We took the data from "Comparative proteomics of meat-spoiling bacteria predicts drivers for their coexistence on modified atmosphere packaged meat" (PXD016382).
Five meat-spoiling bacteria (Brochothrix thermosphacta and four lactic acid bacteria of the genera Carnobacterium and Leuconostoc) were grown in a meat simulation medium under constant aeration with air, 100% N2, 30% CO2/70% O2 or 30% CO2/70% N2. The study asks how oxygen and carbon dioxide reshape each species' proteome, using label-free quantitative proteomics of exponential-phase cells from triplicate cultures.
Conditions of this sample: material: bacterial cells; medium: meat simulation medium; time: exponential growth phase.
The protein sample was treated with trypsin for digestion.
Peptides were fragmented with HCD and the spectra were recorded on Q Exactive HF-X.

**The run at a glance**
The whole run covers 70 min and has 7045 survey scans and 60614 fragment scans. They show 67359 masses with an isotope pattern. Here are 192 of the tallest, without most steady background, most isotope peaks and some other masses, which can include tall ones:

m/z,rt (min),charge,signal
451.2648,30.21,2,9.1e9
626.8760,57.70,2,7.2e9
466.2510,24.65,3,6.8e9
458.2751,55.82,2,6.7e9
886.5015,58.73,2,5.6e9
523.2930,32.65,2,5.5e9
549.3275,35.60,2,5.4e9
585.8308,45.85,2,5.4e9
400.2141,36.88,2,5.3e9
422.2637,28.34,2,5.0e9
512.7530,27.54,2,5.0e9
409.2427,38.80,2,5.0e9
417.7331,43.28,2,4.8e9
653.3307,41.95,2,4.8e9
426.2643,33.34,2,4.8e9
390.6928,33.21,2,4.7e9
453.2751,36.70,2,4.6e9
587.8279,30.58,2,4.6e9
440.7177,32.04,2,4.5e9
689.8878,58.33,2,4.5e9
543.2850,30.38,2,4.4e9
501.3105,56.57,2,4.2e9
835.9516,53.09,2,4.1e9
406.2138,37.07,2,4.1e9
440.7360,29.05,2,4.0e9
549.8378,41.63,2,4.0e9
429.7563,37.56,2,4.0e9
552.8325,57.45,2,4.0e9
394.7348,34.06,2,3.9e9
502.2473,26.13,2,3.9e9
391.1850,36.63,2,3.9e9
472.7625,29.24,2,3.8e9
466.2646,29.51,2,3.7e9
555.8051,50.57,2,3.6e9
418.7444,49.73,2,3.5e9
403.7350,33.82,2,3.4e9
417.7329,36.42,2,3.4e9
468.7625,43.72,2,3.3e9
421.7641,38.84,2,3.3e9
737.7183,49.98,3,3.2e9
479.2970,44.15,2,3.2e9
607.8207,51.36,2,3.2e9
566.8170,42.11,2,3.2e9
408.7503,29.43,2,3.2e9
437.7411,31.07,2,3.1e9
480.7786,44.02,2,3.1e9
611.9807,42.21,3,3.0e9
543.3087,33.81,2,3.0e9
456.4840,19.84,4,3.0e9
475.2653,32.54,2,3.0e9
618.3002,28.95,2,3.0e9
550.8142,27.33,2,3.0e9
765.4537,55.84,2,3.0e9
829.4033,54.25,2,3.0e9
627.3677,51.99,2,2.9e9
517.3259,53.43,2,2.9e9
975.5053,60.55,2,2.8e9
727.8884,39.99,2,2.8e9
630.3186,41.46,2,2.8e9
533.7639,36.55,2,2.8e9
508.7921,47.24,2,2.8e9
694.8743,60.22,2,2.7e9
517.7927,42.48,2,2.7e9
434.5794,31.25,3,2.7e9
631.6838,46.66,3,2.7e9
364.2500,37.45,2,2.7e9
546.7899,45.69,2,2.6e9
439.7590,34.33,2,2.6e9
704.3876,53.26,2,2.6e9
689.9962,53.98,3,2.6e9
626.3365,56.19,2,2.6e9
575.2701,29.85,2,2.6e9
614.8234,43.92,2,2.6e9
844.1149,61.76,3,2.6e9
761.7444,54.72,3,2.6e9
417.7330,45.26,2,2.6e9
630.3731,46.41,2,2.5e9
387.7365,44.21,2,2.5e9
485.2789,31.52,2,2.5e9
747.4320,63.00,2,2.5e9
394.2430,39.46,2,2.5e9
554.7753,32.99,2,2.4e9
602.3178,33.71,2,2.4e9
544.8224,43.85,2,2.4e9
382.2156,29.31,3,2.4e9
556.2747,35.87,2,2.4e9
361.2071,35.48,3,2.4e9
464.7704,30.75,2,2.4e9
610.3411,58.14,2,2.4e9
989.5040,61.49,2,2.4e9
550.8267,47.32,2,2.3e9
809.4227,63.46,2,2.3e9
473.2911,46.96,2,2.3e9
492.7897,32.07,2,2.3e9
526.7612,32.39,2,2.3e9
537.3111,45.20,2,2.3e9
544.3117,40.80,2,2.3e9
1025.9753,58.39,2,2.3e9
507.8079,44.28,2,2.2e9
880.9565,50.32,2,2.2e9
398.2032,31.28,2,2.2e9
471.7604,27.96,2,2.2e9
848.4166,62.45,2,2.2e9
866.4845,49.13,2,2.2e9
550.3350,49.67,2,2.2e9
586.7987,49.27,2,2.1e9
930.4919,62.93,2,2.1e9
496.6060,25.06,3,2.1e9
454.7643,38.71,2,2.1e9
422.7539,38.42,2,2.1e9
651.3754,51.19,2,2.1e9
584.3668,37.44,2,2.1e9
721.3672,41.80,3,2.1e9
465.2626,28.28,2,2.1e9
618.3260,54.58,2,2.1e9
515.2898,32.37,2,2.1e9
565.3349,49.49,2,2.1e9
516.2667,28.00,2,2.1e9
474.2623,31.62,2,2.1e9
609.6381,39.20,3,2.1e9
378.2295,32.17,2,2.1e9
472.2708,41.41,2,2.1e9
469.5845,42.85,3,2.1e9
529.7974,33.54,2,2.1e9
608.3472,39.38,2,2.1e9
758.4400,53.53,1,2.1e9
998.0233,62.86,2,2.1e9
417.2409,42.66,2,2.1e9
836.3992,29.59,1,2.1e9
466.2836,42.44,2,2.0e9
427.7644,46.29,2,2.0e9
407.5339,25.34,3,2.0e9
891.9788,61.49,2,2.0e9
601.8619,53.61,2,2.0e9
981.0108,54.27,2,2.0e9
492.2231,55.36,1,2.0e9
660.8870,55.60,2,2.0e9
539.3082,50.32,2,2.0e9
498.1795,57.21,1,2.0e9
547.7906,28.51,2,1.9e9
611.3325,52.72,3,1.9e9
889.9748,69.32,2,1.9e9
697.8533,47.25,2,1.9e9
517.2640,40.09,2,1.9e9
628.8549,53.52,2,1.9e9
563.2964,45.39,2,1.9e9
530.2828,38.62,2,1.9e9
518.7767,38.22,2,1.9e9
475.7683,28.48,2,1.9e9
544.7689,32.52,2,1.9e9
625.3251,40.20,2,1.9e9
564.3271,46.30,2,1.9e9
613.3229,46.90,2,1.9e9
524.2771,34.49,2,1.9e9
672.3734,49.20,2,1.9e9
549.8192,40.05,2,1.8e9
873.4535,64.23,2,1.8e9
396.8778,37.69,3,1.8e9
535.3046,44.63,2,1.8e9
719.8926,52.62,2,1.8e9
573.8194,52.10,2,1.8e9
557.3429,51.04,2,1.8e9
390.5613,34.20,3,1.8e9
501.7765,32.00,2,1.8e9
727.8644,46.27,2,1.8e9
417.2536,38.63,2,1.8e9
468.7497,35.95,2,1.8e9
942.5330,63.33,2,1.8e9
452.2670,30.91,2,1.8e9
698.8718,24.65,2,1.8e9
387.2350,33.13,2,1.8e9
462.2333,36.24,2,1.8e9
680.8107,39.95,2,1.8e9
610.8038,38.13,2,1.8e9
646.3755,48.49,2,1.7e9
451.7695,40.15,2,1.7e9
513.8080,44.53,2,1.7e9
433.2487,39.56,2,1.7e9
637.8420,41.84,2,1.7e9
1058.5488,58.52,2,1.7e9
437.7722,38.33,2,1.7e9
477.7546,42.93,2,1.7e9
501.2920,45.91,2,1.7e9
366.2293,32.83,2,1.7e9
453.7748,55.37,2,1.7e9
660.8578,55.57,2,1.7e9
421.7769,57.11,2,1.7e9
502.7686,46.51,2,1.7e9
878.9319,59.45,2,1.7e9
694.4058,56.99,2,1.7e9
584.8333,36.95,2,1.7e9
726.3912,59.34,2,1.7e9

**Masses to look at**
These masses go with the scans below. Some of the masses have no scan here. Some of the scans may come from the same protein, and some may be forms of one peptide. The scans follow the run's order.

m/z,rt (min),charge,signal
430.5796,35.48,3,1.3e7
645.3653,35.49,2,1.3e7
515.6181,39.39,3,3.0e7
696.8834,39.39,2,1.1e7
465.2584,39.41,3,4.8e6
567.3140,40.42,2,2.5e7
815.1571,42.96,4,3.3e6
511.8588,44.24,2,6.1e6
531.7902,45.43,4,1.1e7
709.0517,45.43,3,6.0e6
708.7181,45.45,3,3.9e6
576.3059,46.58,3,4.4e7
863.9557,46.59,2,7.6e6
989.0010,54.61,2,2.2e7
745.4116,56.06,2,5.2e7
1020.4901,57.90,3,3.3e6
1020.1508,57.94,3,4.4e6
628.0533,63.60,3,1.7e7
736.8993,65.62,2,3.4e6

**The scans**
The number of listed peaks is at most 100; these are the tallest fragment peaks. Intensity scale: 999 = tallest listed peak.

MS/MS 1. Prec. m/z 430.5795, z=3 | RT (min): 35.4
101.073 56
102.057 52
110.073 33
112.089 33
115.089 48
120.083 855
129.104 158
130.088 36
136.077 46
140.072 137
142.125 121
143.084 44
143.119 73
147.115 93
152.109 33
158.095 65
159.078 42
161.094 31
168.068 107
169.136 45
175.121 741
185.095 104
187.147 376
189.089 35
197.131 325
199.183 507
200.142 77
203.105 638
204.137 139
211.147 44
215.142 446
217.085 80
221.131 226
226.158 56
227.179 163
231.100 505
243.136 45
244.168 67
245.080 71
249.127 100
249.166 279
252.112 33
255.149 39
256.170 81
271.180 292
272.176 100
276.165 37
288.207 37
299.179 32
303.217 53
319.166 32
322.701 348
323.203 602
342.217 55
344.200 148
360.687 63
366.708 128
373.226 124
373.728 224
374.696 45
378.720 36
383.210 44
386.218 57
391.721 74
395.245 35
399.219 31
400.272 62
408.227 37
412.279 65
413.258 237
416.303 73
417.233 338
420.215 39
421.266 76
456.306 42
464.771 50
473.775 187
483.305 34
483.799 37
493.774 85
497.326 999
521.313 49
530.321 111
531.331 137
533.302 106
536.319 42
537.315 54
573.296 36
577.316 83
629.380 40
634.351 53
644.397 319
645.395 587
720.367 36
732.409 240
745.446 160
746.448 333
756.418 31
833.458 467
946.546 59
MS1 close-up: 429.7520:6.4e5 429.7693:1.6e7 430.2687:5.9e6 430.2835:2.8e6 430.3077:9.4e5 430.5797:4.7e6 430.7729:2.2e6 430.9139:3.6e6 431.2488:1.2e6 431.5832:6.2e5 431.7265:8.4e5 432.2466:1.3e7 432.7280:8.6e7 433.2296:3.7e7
Marked peaks:
y1	175.121
a2	203.105
b2	231.100
y7	833.458
y7++	417.233
y6	732.409
y8++	473.775
y4	531.331
y6++	366.708
y9++	530.321
y3-NH3++	200.142
y3	416.303
y1-NH3	158.095
y8	946.546
y2	303.217
immonium E	102.057
y8-H2O++	464.771
y9-H2O++	521.313
y7-H2O++	408.227
immonium R-NH3	112.089
Suggested sequence: TELLTSNDIKR, 99%
Protein: Threonylcarbamoyl-AMP synthase (KIJ12_00740, A0A9Q3SVI4)

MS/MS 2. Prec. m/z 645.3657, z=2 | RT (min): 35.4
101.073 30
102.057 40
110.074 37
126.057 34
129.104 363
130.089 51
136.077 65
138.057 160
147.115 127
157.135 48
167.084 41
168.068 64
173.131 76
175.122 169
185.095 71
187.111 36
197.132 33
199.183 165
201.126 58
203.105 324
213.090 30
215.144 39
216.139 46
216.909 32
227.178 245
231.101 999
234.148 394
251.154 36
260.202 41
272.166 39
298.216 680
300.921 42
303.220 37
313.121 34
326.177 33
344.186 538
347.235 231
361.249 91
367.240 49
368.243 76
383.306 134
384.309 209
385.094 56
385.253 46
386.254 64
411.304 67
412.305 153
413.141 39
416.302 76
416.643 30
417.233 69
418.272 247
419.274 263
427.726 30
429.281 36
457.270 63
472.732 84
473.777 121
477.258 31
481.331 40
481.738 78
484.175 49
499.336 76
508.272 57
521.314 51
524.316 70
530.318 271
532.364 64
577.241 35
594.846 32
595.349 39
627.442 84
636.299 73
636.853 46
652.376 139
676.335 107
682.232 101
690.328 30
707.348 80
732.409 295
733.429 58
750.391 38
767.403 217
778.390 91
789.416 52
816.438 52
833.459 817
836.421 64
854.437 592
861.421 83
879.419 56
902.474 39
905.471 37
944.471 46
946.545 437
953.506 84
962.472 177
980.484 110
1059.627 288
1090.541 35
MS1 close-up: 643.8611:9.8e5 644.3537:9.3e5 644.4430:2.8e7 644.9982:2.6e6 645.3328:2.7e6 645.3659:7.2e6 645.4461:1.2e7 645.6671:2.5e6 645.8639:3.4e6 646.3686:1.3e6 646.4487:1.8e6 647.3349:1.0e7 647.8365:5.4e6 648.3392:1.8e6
The same neutral mass as scan 1, in a different charge state and at about the same time. Shared peaks include scan 1's y2, y3, y6, y7, y7++, y8, y8++ and y9++.
Marked peaks:
b2	231.101
y7	833.459
b3	344.186
y8	946.545
a2	203.105
y6	732.409
y9	1059.627
y9++	530.318
y1	175.122
y8++	473.777
y3	416.302
y7++	417.233
b4	457.270
y7-NH3	816.438
y9-H2O++	521.314
parent-NH3++	636.853
immonium E	102.057
y10++ isotope	595.349
y2	303.220
b3-H2O	326.177
y10++	594.846
b2-H2O	213.090
Suggested sequence: TELLTSNDIKR, 99%
Protein: Threonylcarbamoyl-AMP synthase (KIJ12_00740, A0A9Q3SVI4)

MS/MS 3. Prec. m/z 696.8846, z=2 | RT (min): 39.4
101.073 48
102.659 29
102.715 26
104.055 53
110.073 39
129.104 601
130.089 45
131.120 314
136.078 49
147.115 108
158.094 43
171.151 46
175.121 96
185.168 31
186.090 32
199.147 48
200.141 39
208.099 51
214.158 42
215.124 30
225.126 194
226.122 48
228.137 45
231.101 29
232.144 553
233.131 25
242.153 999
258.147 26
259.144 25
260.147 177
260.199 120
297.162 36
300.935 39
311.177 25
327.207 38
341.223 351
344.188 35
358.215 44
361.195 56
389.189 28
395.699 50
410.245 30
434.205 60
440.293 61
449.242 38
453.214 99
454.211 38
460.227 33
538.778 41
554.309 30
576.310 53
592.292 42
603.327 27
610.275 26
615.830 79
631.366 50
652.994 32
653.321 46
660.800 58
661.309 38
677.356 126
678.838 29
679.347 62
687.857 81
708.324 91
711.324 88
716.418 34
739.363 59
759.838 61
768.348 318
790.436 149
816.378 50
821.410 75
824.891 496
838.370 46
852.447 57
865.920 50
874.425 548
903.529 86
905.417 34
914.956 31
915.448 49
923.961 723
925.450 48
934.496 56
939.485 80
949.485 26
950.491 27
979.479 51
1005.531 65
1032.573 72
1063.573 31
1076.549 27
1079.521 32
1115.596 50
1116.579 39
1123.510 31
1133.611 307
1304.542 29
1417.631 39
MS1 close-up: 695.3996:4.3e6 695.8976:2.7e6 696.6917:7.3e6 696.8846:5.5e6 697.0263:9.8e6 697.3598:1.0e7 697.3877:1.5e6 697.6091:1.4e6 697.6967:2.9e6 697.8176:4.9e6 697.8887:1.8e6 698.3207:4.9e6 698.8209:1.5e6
Marked peaks:
y1-H2O	129.104
y10	1133.611
b2	260.147
y7	790.436
y6	677.356
y2	260.199
y1	147.115
y8	903.529
y9	1032.573
b3	361.195
y5	576.310
immonium M	104.055
y11++	631.366
y10-H2O	1115.596
y1-NH3	130.089
y10-NH3	1116.579
internal-TEL	344.188
b6	716.418
b5	603.327
Suggested sequence: MKTELLTSNDIK, 99%
Protein: Threonylcarbamoyl-AMP synthase (KIJ12_00740, A0A9Q3SVI4)

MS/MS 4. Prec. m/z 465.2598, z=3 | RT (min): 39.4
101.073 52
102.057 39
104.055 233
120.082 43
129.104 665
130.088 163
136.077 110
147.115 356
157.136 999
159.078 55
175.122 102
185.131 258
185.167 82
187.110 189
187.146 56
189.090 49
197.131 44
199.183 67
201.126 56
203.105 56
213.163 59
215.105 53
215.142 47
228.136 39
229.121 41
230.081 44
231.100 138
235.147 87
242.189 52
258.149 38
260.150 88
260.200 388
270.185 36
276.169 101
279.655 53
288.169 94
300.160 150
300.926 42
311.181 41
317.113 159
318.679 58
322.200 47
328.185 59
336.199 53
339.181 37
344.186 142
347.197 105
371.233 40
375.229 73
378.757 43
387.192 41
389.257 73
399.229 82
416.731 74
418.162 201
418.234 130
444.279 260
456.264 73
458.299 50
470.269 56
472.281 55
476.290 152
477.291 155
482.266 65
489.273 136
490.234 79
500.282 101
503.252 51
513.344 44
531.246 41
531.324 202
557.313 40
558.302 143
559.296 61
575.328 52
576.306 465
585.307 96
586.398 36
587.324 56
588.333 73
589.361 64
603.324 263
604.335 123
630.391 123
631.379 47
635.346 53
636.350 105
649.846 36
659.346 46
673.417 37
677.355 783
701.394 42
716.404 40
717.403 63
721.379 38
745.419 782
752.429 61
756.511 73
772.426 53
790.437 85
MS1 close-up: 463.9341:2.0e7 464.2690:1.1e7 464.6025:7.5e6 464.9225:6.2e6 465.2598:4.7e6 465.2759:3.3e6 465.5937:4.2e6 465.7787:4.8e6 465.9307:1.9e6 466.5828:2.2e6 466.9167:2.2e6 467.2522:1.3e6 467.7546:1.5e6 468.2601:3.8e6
Marked peaks:
y6	677.355
y1-H2O	129.104
y5	576.306
y2	260.200
y1	147.115
b5	603.324
immonium M	104.055
internal-TSND	418.162
y1-NH3	130.088
internal-SND	317.113
internal-TEL	344.186
y4	489.273
y7	790.437
y3	375.229
b6 isotope	717.403
internal-KTEL	472.281
y7-H2O	772.426
y2-H2O	242.189
a5	575.328
y6-H2O	659.346
b6	716.404
immonium E	102.057
y6++	339.181
Suggested sequence: MKTELLTSNDIK at M+1, 99%
Protein: Threonylcarbamoyl-AMP synthase (KIJ12_00740, A0A9Q3SVI4)

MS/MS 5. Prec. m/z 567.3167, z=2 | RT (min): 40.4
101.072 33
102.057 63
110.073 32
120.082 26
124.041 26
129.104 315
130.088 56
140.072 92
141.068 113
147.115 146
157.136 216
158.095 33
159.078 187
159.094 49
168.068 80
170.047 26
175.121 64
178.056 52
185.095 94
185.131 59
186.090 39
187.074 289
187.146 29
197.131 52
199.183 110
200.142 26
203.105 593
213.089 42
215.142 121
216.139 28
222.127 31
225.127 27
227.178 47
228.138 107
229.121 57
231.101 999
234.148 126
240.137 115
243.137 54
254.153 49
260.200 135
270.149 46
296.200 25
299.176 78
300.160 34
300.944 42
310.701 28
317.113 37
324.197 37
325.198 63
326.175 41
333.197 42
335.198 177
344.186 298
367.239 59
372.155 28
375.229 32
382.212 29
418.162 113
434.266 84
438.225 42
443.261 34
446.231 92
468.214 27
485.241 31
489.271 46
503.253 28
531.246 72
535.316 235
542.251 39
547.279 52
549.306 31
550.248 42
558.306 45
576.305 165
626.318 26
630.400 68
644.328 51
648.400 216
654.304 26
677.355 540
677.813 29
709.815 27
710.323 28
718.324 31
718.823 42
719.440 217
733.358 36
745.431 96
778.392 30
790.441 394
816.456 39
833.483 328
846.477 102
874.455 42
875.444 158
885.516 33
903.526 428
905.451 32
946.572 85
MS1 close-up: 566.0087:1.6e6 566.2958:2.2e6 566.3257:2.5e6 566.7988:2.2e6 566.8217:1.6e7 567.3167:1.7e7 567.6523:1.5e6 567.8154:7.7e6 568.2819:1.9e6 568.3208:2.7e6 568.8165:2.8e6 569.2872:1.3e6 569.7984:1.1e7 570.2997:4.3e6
Against scan 1, this peptide measures about 156.10 Da lighter. Shared peaks include scan 1's b2. Moved by the same mass: scan 1's y2 to 147.115 (y1 here), y3 to 260.200 (y2 here), y4 to 375.229 (y3 here), y6 to 576.305 (y5 here), y7 to 677.355 (y6 here).
Marked peaks:
b2	231.101
a2	203.105
y6	677.355
y8	903.526
y7	790.441
y1-H2O	129.104
b3	344.186
y5	576.305
y1	147.115
y2	260.200
internal-TSND	418.162
immonium E	102.057
y1-NH3	130.088
y4	489.271
parent-H2O++	558.306
b2-H2O	213.089
b3-H2O	326.175
internal-SND	317.113
y8-H2O++	443.261
y8-H2O	885.516
y3	375.229
Suggested sequence: TELLTSNDIK, 90%
Protein: Threonylcarbamoyl-AMP synthase (KIJ12_00740, A0A9Q3SVI4)

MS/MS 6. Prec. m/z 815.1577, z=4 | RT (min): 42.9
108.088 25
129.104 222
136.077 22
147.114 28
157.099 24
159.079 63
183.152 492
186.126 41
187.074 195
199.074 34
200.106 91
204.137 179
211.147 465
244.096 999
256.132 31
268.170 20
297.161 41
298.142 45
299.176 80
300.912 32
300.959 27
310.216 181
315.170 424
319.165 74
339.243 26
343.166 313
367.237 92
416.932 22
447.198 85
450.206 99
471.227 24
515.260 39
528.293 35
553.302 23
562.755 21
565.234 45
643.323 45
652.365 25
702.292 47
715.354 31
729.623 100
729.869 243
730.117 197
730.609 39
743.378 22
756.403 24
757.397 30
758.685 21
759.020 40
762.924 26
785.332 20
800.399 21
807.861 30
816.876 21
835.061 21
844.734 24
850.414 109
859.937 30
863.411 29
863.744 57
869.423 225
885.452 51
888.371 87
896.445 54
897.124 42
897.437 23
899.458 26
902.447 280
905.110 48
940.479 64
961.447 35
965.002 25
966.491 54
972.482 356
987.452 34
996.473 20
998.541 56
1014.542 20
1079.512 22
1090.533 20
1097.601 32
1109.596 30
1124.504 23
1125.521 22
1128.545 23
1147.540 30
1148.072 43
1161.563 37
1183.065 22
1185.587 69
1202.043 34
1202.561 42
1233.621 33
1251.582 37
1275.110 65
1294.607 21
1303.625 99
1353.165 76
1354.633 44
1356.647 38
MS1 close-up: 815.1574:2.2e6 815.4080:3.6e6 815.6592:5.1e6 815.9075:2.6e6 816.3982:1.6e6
Marked peaks:
b3	244.096
internal-PI-CO	183.152
internal-PI	211.147
a4	315.170
y28+++	972.482
b4	343.166
y26+++	902.447
y25+++	869.423
y1-H2O	129.104
b2	187.074
internal-VPI	310.216
y2	204.137
y24+++	850.414
y25++	1303.625
y4	450.206
internal-GVPI	367.237
internal-AQ	200.106
y7	888.371
y26++	1353.165
y3	319.165
y24++	1275.110
a2	159.079
y6	702.292
y5	565.234
y2-H2O	186.126
y8	987.452
internal-PSA	256.132
y21++	1147.540
y1	147.114
b7	652.365
internal-GV	157.099
internal-PSANT	471.227
b6	553.302
y9	1124.504
y22++	1183.065
y25-H2O++	1294.607
y9++	562.755
y18++	996.473
y20++	1090.533
Suggested sequence: DAGVPIVGPSANTSGKPSPTTAQHVWHDMS[Formyl]GK, 90%
Protein: a variant or close relative of Threonylcarbamoyl-AMP synthase (KIJ12_00740, A0A9Q3SVI4)

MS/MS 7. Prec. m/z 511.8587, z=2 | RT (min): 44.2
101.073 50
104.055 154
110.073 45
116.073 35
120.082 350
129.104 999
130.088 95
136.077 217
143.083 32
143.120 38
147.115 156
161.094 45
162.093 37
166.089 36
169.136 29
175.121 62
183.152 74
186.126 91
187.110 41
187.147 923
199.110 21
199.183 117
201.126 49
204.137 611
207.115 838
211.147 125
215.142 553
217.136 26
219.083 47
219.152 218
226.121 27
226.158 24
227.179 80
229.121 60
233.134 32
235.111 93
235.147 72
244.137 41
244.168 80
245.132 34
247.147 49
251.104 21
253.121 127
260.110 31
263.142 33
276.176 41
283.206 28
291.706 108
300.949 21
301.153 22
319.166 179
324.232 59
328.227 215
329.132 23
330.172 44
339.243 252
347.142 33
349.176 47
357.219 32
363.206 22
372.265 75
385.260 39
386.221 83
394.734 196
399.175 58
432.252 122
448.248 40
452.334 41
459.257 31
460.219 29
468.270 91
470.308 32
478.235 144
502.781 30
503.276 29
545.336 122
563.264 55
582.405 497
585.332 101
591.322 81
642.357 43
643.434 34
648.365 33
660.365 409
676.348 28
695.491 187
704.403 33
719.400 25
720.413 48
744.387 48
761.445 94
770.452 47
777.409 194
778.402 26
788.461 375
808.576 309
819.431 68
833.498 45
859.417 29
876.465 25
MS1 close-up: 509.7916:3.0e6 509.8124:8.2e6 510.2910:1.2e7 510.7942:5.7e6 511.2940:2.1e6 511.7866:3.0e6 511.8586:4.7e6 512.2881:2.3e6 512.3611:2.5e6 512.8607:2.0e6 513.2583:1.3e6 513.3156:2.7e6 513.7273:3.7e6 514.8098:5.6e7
Marked peaks:
y1-H2O	129.104
a2	187.147
b2	215.142
y5	582.405
y7	808.576
internal-PIK	339.243
b3	328.227
y6	695.491
y1	147.115
y5++	291.706
y1-NH3	130.088
y2	244.168
y3	372.265
internal-ILP	324.232
y2-H2O	226.158
Suggested sequence: TIILPIKPK, 99%
Protein: Threonylcarbamoyl-AMP synthase (KIJ12_00740, A0A9Q3SVI4)

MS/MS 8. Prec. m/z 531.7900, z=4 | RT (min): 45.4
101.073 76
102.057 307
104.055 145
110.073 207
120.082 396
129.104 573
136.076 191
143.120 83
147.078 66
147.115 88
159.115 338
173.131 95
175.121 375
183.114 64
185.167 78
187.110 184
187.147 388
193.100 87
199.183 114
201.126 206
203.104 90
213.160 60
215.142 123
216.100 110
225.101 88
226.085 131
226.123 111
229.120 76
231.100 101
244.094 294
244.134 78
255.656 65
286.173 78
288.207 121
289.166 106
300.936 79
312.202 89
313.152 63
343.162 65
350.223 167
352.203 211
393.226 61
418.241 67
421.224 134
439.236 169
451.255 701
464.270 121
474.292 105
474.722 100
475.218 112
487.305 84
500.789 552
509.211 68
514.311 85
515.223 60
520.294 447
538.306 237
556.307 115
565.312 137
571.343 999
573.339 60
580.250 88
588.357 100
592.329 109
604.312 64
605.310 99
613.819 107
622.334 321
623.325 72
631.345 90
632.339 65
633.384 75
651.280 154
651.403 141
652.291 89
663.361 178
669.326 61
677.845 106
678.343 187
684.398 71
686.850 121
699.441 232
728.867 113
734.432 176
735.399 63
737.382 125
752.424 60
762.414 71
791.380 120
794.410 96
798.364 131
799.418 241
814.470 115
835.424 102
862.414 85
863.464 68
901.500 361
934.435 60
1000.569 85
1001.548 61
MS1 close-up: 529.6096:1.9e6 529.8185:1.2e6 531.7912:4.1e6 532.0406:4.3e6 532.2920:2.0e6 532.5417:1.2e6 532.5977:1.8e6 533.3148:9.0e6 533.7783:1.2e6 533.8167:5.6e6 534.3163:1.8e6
Marked peaks:
y4	571.343
y7++	451.255
y8++	500.789
b5-H2O	520.294
a2	187.147
y1	175.121
y7	901.500
internal-SV-CO	159.115
y10++	622.334
immonium E	102.057
internal-EN	244.094
b5	538.306
y5	699.441
b3	352.203
immonium H	110.073
internal-EV-CO	201.126
y11-NH3++	678.343
internal-SV	187.110
b7-H2O	734.432
b4	439.236
y5++	350.223
y9++	565.312
b4-H2O	421.224
internal-EN-H2O	226.085
y12++	737.382
b2	215.142
y2	288.207
y11++	686.850
y9-H2O++	556.307
y6	814.470
y12-NH3++	728.867
internal-EN-CO	216.100
y10-NH3++	613.819
y11-H2O++	677.845
y3	474.292
internal-TE	231.100
internal-TE-CO	203.104
internal-HS	225.101
y8	1000.569
internal-VL-CO	185.167
internal-DK	244.134
y4++	286.173
internal-EV	229.120
b6-H2O	633.384
internal-VL	213.160
Suggested sequence: TIHSVLTENEVSDKPWIR, 99%
Protein: NUDIX domain-containing protein (C122C_0970, A0A9Q3SVZ6)

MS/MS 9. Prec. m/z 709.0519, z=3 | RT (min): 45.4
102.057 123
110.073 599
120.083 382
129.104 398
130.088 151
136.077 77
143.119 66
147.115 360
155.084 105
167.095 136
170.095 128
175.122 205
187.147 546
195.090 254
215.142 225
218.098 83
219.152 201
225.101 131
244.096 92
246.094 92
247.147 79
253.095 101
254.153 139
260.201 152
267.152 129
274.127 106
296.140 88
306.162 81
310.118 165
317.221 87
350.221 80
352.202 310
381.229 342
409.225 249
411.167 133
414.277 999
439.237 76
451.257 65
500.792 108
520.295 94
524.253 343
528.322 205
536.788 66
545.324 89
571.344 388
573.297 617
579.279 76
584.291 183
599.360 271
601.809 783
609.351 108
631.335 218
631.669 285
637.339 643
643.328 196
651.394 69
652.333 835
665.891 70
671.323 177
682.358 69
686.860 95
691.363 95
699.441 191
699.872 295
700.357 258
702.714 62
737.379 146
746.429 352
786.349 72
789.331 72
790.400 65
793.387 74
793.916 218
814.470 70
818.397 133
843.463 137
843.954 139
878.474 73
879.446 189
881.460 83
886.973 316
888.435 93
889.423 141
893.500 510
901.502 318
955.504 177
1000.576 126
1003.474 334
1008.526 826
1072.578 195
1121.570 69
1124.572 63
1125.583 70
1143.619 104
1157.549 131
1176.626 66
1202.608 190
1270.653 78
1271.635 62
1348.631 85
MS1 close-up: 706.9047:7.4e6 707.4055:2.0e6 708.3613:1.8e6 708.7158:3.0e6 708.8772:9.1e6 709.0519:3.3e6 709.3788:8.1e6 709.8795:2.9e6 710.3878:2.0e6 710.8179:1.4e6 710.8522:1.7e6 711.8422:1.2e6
Marked peaks:
y16+++	637.339
immonium H	110.073
a2	187.147
y4	571.344
y7	901.502
y15++	886.973
b3	352.202
b2	215.142
y13++	793.916
y1	175.122
y5	699.441
y16++	955.504
y12++	737.379
y14++	843.463
y8	1000.576
immonium E	102.057
y8++	500.792
y11++	686.860
b5-H2O	520.295
y5++	350.221
b4	439.237
y15-NH3++	878.474
b10 isotope	1125.583
y6	814.470
b6	651.394
y7++	451.257
b10	1124.572
parent-H2O+++	702.714
Suggested sequence: TIHSVLTENEVSDKPWIR at M+1, 99%
Protein: NUDIX domain-containing protein (C122C_0970, A0A9Q3SVZ6)

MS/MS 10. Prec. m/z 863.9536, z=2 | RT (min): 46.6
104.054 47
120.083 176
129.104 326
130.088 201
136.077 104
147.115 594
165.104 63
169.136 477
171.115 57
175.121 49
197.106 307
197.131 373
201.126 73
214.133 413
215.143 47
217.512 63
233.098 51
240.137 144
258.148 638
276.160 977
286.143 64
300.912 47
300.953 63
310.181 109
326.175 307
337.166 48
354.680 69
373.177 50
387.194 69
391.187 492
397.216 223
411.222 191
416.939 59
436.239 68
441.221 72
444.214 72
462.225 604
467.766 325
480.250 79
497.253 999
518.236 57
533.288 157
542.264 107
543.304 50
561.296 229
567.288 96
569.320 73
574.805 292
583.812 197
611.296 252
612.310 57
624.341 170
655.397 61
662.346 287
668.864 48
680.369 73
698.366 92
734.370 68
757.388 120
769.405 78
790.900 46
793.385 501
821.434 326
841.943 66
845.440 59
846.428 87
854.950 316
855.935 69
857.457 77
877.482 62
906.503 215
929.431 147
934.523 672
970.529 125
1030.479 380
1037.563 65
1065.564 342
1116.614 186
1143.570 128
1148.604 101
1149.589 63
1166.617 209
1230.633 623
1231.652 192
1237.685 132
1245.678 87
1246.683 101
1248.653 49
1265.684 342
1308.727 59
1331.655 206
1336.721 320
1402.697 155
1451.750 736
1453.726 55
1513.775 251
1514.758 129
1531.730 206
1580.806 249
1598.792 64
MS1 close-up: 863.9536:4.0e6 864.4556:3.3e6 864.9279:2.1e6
Marked peaks:
b5	497.253
y2	276.160
b14	1451.750
b9	934.523
y2-H2O	258.148
y4	462.225
y1	147.115
y7	793.385
y3	391.187
b2	214.133
b10	1065.564
b12	1265.684
y1-H2O	129.104
b8	821.434
b9++	467.766
b13	1336.721
parent-H2O++	854.950
b2-NH3	197.106
b11-H2O++	574.805
y6	662.346
b6	611.296
y14	1513.775
b15	1580.806
y5	561.296
b11	1166.617
y1-NH3	130.088
b11++	583.812
b8++	411.222
y10	1116.614
b12-H2O++	624.341
b10++	533.288
a12	1237.685
y14++	757.388
b11-H2O	1148.604
internal-TV	201.126
y4-H2O	444.214
internal-TVAD	387.194
a10	1037.563
internal-VAD	286.143
b11-NH3	1149.589
internal-PLIMTV	655.397
a13	1308.727
internal-VA	171.115
internal-MT	233.098
y3-H2O	373.177
b12-NH3	1248.653
b13++	668.864
immonium M	104.054
b15++	790.900
Suggested sequence: GRPADNPLIMTVADEK, 99%
Protein: Threonylcarbamoyl-AMP synthase (KIJ12_00740, A0A9Q3SVI4)

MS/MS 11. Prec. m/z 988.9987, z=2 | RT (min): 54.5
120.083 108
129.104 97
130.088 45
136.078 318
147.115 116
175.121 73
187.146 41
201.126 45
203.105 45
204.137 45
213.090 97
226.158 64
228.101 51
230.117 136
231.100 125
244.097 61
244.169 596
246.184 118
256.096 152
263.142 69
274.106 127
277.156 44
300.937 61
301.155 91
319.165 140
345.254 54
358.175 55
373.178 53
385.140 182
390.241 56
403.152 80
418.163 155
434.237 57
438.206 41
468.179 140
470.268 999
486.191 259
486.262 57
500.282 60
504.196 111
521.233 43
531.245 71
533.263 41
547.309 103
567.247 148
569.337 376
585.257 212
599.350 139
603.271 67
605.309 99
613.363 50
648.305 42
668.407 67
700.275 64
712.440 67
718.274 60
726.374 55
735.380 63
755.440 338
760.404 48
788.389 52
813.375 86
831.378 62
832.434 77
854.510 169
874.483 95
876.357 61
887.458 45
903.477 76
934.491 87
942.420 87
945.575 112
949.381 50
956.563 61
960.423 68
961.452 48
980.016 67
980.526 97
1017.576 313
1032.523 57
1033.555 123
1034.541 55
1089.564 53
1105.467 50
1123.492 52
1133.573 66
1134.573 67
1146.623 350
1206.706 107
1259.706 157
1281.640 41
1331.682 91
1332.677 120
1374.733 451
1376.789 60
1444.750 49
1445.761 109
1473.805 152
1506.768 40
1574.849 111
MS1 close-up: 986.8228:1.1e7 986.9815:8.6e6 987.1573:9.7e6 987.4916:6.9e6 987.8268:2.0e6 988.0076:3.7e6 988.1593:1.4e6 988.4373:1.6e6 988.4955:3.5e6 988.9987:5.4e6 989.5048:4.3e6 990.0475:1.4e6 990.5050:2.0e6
Marked peaks:
y4	470.268
y2	244.169
y12	1374.733
y5	569.337
y10	1146.623
y7	755.440
immonium Y	136.078
y9	1017.576
b5-H2O	486.191
b6-H2O	585.257
b4-H2O	385.140
y8	854.510
y11	1259.706
y13	1473.805
b3-H2O	256.096
b3	274.106
internal-TE	231.100
y1	147.115
b5	504.196
y14	1574.849
y1-H2O	129.104
internal-TE-H2O	213.090
b9-H2O	942.420
b8-H2O	813.375
b4	403.152
internal-YV	263.142
b9	960.423
y6	668.407
b6	603.271
y2-H2O	226.158
b8	831.378
y9-H2O++	500.282
b10	1123.492
y1-NH3	130.088
internal-TV	201.126
internal-TE-CO	203.105
internal-DLEY	521.233
Suggested sequence: DGTETVDLEYVSVVPEPK, 99%
Protein: NUDIX domain-containing protein (C122C_0970, A0A9Q3SVZ6)

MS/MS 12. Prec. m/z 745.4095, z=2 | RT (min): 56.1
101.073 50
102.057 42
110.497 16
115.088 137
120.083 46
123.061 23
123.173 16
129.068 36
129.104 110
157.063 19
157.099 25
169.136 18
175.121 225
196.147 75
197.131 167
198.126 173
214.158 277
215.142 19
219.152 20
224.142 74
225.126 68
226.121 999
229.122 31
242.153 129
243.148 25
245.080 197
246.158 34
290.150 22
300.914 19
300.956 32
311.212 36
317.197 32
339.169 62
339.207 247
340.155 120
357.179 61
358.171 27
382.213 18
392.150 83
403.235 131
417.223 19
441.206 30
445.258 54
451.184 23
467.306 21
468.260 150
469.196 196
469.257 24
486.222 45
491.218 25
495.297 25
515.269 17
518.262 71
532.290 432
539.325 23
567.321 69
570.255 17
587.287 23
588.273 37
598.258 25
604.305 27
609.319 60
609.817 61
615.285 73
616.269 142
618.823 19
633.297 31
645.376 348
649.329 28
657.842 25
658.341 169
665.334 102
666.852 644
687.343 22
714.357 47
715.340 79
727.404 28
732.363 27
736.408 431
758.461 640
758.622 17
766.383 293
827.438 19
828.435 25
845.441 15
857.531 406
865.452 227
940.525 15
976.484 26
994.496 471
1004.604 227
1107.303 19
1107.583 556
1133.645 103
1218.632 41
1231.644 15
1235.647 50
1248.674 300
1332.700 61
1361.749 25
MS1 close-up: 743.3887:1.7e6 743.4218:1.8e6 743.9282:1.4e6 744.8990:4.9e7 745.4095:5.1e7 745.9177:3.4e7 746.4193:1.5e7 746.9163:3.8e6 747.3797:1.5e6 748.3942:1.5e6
Marked peaks:
y7	758.461
y5	532.290
parent-H2O++	736.408
y8	857.531
y6	645.376
y11	1248.674
a2	214.158
y9	1004.604
y1	175.121
internal-DE	245.080
b4-NH3	469.196
b5-NH3	616.269
b2	242.153
b3-NH3	340.155
y10	1133.645
internal-DEF	392.150
b6-NH3	715.340
b2-H2O	224.142
b5-H2O	615.285
y10++	567.321
b2-NH3	225.126
b3-H2O	339.169
b3	357.179
y4	445.258
a1	101.073
b6-H2O	714.357
immonium F	120.083
b4	486.222
immonium E	102.057
y2	246.158
y3	317.197
internal-LD	229.122
b5	633.297
b6	732.363
internal-DEFV	491.218
y12	1361.749
b7-H2O	827.438
y5-NH3	515.269
y11-NH3	1231.644
b8-H2O	940.525
Suggested sequence: QLDEFVLISQAAR, 90%
Protein: Threonylcarbamoyl-AMP synthase (KIJ12_00740, A0A9Q3SVI4)
Looks chimeric with: GVPQIEVTFDIDR/2 at m/z 744.90, with b2 157.099, y2 290.150, b4 382.213, y3 403.235, b5 495.297, y4 518.262, y5 665.334, y6 766.383, y7 865.452, y8 994.496, y9 1107.583, y10 1235.647, y11 1332.700

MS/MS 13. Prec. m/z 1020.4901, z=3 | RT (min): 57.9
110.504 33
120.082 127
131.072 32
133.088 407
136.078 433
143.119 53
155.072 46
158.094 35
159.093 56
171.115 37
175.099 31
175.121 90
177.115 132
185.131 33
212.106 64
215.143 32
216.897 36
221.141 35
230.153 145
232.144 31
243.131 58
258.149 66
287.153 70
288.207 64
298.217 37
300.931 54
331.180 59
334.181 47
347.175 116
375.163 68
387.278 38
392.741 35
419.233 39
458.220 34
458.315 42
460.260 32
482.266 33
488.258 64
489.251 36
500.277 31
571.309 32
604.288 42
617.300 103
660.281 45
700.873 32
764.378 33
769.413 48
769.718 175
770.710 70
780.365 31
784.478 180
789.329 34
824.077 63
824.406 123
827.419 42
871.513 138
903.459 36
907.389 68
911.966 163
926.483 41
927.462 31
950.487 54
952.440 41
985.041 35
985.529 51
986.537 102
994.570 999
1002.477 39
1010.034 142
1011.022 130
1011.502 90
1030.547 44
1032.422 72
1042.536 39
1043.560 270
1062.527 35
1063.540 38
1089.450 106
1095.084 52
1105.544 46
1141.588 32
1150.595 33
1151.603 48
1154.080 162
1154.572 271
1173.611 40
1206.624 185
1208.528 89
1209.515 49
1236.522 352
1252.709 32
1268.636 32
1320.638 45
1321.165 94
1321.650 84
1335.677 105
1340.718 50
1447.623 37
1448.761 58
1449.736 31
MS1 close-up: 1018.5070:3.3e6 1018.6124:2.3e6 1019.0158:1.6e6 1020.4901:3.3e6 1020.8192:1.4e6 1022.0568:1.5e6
Marked peaks:
immonium Y	136.078
b10	1236.522
y10	1043.560
y11	1206.624
y7	784.478
y17++	911.966
y8	871.513
immonium F	120.082
b9	1089.450
y12	1335.677
internal-PGGYLE	617.300
y9	986.537
y1	175.121
a10	1208.528
b8	1032.422
y2	288.207
internal-PGG	212.106
internal-PGGYL	488.258
y13	1448.761
immonium W	159.093
internal-GYL	334.181
b5	660.281
y4	458.315
y3	387.278
b13	1447.623
y17-NH3++	903.459
y7++	392.741
y1-NH3	158.094
b3	458.220
b6	789.329
Suggested sequence: RWDSDEGWGFPGGYLEYGDSPTQAVIR at M+1, 99%
Protein: NUDIX domain-containing protein (C122C_0970, A0A9Q3SVZ6)

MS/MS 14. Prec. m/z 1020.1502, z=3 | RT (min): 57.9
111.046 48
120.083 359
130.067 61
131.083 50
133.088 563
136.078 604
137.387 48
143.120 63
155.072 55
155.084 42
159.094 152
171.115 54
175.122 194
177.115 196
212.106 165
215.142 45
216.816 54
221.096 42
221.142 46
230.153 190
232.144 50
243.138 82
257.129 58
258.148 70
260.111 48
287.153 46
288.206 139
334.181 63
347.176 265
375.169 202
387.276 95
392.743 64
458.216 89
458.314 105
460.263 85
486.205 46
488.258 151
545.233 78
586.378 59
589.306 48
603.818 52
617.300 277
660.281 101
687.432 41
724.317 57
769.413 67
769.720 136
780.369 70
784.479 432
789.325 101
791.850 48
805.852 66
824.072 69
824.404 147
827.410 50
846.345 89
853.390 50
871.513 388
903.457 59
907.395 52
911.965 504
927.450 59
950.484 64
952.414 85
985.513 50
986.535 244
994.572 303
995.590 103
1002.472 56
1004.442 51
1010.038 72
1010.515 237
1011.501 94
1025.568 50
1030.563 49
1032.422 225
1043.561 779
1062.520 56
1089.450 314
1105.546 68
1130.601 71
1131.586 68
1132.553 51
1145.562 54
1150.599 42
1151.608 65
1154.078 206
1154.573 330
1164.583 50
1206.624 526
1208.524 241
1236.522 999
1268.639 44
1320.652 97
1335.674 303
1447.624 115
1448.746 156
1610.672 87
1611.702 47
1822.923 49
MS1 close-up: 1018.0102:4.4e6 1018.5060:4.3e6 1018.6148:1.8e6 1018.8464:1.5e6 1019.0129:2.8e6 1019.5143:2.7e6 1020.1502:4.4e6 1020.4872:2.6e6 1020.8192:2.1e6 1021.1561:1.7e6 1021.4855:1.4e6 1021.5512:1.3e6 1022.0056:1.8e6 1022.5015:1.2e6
Marked peaks:
b10	1236.522
y10	1043.561
immonium Y	136.078
y11	1206.624
y17++	911.965
y7	784.479
y8	871.513
immonium F	120.083
b9	1089.450
y12	1335.674
internal-PGGYLE	617.300
y9	986.535
a10	1208.524
b8	1032.422
internal-PGGY	375.169
y1	175.122
internal-PGG	212.106
y13	1448.746
immonium W	159.094
internal-PGGYL	488.258
y2	288.206
b13	1447.624
y4	458.314
b6	789.325
b5	660.281
y3	387.276
b7	846.345
b3	458.216
b14	1610.672
internal-LE	243.138
b9++	545.233
b14++	805.852
y7++	392.743
internal-AV-CO	143.120
internal-GYL	334.181
y5	586.378
y17-NH3++	903.457
b13++	724.317
internal-AV	171.115
y11++	603.818
y18++	985.513
b15-H2O++	853.390
y17	1822.923
internal-LE-CO	215.142
b3-NH3++	221.096
internal-PG	155.084
y6	687.432
Suggested sequence: RWDSDEGWGFPGGYLEYGDSPTQAVIR, 99%
Protein: NUDIX domain-containing protein (C122C_0970, A0A9Q3SVZ6)

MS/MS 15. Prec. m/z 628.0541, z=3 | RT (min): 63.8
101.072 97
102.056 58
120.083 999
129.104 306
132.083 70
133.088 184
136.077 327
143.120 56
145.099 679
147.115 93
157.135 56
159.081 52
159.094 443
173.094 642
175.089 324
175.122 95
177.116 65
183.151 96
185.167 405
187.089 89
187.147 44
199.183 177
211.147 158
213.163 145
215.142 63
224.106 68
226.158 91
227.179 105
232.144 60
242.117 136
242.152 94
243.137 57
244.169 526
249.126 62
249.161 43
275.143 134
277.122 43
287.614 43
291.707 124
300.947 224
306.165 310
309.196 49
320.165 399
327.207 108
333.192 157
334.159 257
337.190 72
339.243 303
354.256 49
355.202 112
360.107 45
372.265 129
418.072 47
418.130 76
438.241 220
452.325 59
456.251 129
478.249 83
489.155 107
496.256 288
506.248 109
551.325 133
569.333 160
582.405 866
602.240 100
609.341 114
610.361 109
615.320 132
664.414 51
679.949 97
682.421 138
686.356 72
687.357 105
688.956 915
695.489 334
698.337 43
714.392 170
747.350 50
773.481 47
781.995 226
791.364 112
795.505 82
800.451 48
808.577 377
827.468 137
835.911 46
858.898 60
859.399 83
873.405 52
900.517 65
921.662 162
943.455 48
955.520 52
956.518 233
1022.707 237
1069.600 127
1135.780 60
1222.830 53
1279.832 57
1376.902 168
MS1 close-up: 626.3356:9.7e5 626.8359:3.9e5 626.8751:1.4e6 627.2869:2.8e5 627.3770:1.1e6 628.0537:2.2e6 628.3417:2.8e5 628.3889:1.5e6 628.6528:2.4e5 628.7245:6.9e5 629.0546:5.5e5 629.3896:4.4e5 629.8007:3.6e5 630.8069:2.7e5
Compared with scan 7, the neutral mass is about 859.44 Da heavier. The peaks in common include that scan's y1, y2, y3, y5, y5++, y6 and y7.
Marked peaks:
immonium F	120.083
y13++	688.956
y5	582.405
a2	145.099
b2	173.094
y2	244.169
immonium W	159.094
b3	320.165
y7	808.577
y6	695.489
internal-FW-CO	306.165
y1-H2O	129.104
internal-PIK	339.243
internal-FW	334.159
y9	1022.707
y14++	781.995
internal-II-CO	199.183
y13	1376.902
y8	921.662
internal-PGSLTI	569.333
internal-LP	211.147
internal-PGS	242.117
y3	372.265
internal-PGSLT	456.251
y5++	291.707
internal-PGSL	355.202
b4	506.248
internal-II	227.179
y13-H2O++	679.949
internal-LP-CO	183.151
y1	147.115
y2-H2O	226.158
a4	478.249
internal-PGS-H2O	224.106
internal-LT	215.142
y10	1135.780
internal-LPIK	452.325
y12	1279.832
y11	1222.830
b7	747.350
y3-H2O	354.256
y14-NH3++	773.481
internal-LT-CO	187.147
Suggested sequence: TAFWPGSLTIILPIKPK, 99%
Protein: Threonylcarbamoyl-AMP synthase (KIJ12_00740, A0A9Q3SVI4)

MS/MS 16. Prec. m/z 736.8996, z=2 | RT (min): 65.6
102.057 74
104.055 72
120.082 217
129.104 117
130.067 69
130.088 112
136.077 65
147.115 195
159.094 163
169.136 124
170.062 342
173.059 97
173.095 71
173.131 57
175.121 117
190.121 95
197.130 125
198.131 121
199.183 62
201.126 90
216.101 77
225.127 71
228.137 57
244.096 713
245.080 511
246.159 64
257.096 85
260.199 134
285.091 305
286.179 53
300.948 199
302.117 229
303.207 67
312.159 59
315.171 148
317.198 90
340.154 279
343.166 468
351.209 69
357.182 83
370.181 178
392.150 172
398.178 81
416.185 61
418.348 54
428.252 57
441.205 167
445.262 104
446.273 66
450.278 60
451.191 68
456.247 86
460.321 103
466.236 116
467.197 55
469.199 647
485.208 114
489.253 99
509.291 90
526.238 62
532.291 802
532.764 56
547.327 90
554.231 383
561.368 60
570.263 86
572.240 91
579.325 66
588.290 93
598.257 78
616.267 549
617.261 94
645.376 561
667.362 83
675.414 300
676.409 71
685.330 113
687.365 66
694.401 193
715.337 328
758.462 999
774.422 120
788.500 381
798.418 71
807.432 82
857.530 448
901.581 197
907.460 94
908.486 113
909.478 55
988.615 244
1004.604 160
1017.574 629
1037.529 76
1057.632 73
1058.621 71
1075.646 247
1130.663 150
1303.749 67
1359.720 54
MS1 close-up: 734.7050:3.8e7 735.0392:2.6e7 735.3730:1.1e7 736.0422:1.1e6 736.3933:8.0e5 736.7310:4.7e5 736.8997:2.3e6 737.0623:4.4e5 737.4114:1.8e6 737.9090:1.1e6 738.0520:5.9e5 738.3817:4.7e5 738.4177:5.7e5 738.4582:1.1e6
Relative to scan 12, this peptide measures about 17.02 Da lighter. Recurring here: scan 12's y2, y3, y4, y5, y6, y7, y8 and y9. Shifted by that mass: scan 12's b2 to 225.127, b3 to 340.154, b4 to 469.199, b5 to 616.267, b6 to 715.337.
Marked peaks:
y7	758.462
y5	532.291
b4	469.199
y6	645.376
b5	616.267
y8	857.530
b6	715.337
b3	340.154
immonium F	120.082
internal-DEF	392.150
a4	441.205
y9	1004.604
a2	197.130
y1	175.121
y4	445.262
y3	317.198
b5-H2O	598.257
immonium E	102.057
b2	225.127
b4-H2O	451.191
y2	246.159
a3	312.159
Suggested sequence: [Gln->pyro-Glu]-QLDEFVLISQAAR, 99%
Protein: Threonylcarbamoyl-AMP synthase (KIJ12_00740, A0A9Q3SVI4)

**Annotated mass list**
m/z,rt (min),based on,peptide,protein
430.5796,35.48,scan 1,TELLTSNDIKR,Threonylcarbamoyl-AMP synthase (A0A9Q3SVI4)
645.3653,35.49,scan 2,TELLTSNDIKR,Threonylcarbamoyl-AMP synthase (A0A9Q3SVI4)
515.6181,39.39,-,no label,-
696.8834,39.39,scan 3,MKTELLTSNDIK,Threonylcarbamoyl-AMP synthase (A0A9Q3SVI4)
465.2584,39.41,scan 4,MKTELLTSNDIK at M+1,Threonylcarbamoyl-AMP synthase (A0A9Q3SVI4)
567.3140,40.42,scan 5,TELLTSNDIK,Threonylcarbamoyl-AMP synthase (A0A9Q3SVI4)
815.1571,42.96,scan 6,DAGVPIVGPSANTSGKPSPTTAQHVWHDMS[Formyl]GK,a variant or close relative of Threonylcarbamoyl-AMP synthase (A0A9Q3SVI4)
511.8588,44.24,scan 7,TIILPIKPK,Threonylcarbamoyl-AMP synthase (A0A9Q3SVI4)
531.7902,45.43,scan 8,TIHSVLTENEVSDKPWIR,NUDIX domain-containing protein (A0A9Q3SVZ6)
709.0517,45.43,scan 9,TIHSVLTENEVSDKPWIR at M+1,NUDIX domain-containing protein (A0A9Q3SVZ6)
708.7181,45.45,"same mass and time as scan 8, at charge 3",TIHSVLTENEVSDKPWIR,NUDIX domain-containing protein (A0A9Q3SVZ6)
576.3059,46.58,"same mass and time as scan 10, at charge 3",GRPADNPLIMTVADEK,Threonylcarbamoyl-AMP synthase (A0A9Q3SVI4)
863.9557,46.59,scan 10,GRPADNPLIMTVADEK,Threonylcarbamoyl-AMP synthase (A0A9Q3SVI4)
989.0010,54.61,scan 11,DGTETVDLEYVSVVPEPK,NUDIX domain-containing protein (A0A9Q3SVZ6)
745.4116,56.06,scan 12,QLDEFVLISQAAR,Threonylcarbamoyl-AMP synthase (A0A9Q3SVI4)
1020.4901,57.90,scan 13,RWDSDEGWGFPGGYLEYGDSPTQAVIR at M+1,NUDIX domain-containing protein (A0A9Q3SVZ6)
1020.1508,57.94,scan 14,RWDSDEGWGFPGGYLEYGDSPTQAVIR,NUDIX domain-containing protein (A0A9Q3SVZ6)
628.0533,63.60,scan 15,TAFWPGSLTIILPIKPK,Threonylcarbamoyl-AMP synthase (A0A9Q3SVI4)
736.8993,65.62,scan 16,[Gln->pyro-Glu]-QLDEFVLISQAAR,Threonylcarbamoyl-AMP synthase (A0A9Q3SVI4)

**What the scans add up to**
- Scans 1, 2, 3, 4, 5, 6, 7, 10, 12, 15 and 16: 8 peptides of Threonylcarbamoyl-AMP synthase (KIJ12_00740, A0A9Q3SVI4) or of its close relatives.
- Scans 8, 9, 11, 13 and 14: 3 peptides of NUDIX domain-containing protein (C122C_0970, A0A9Q3SVZ6). These scans cover residues 42-68, 119-136 and 145-162 of its 166 residues.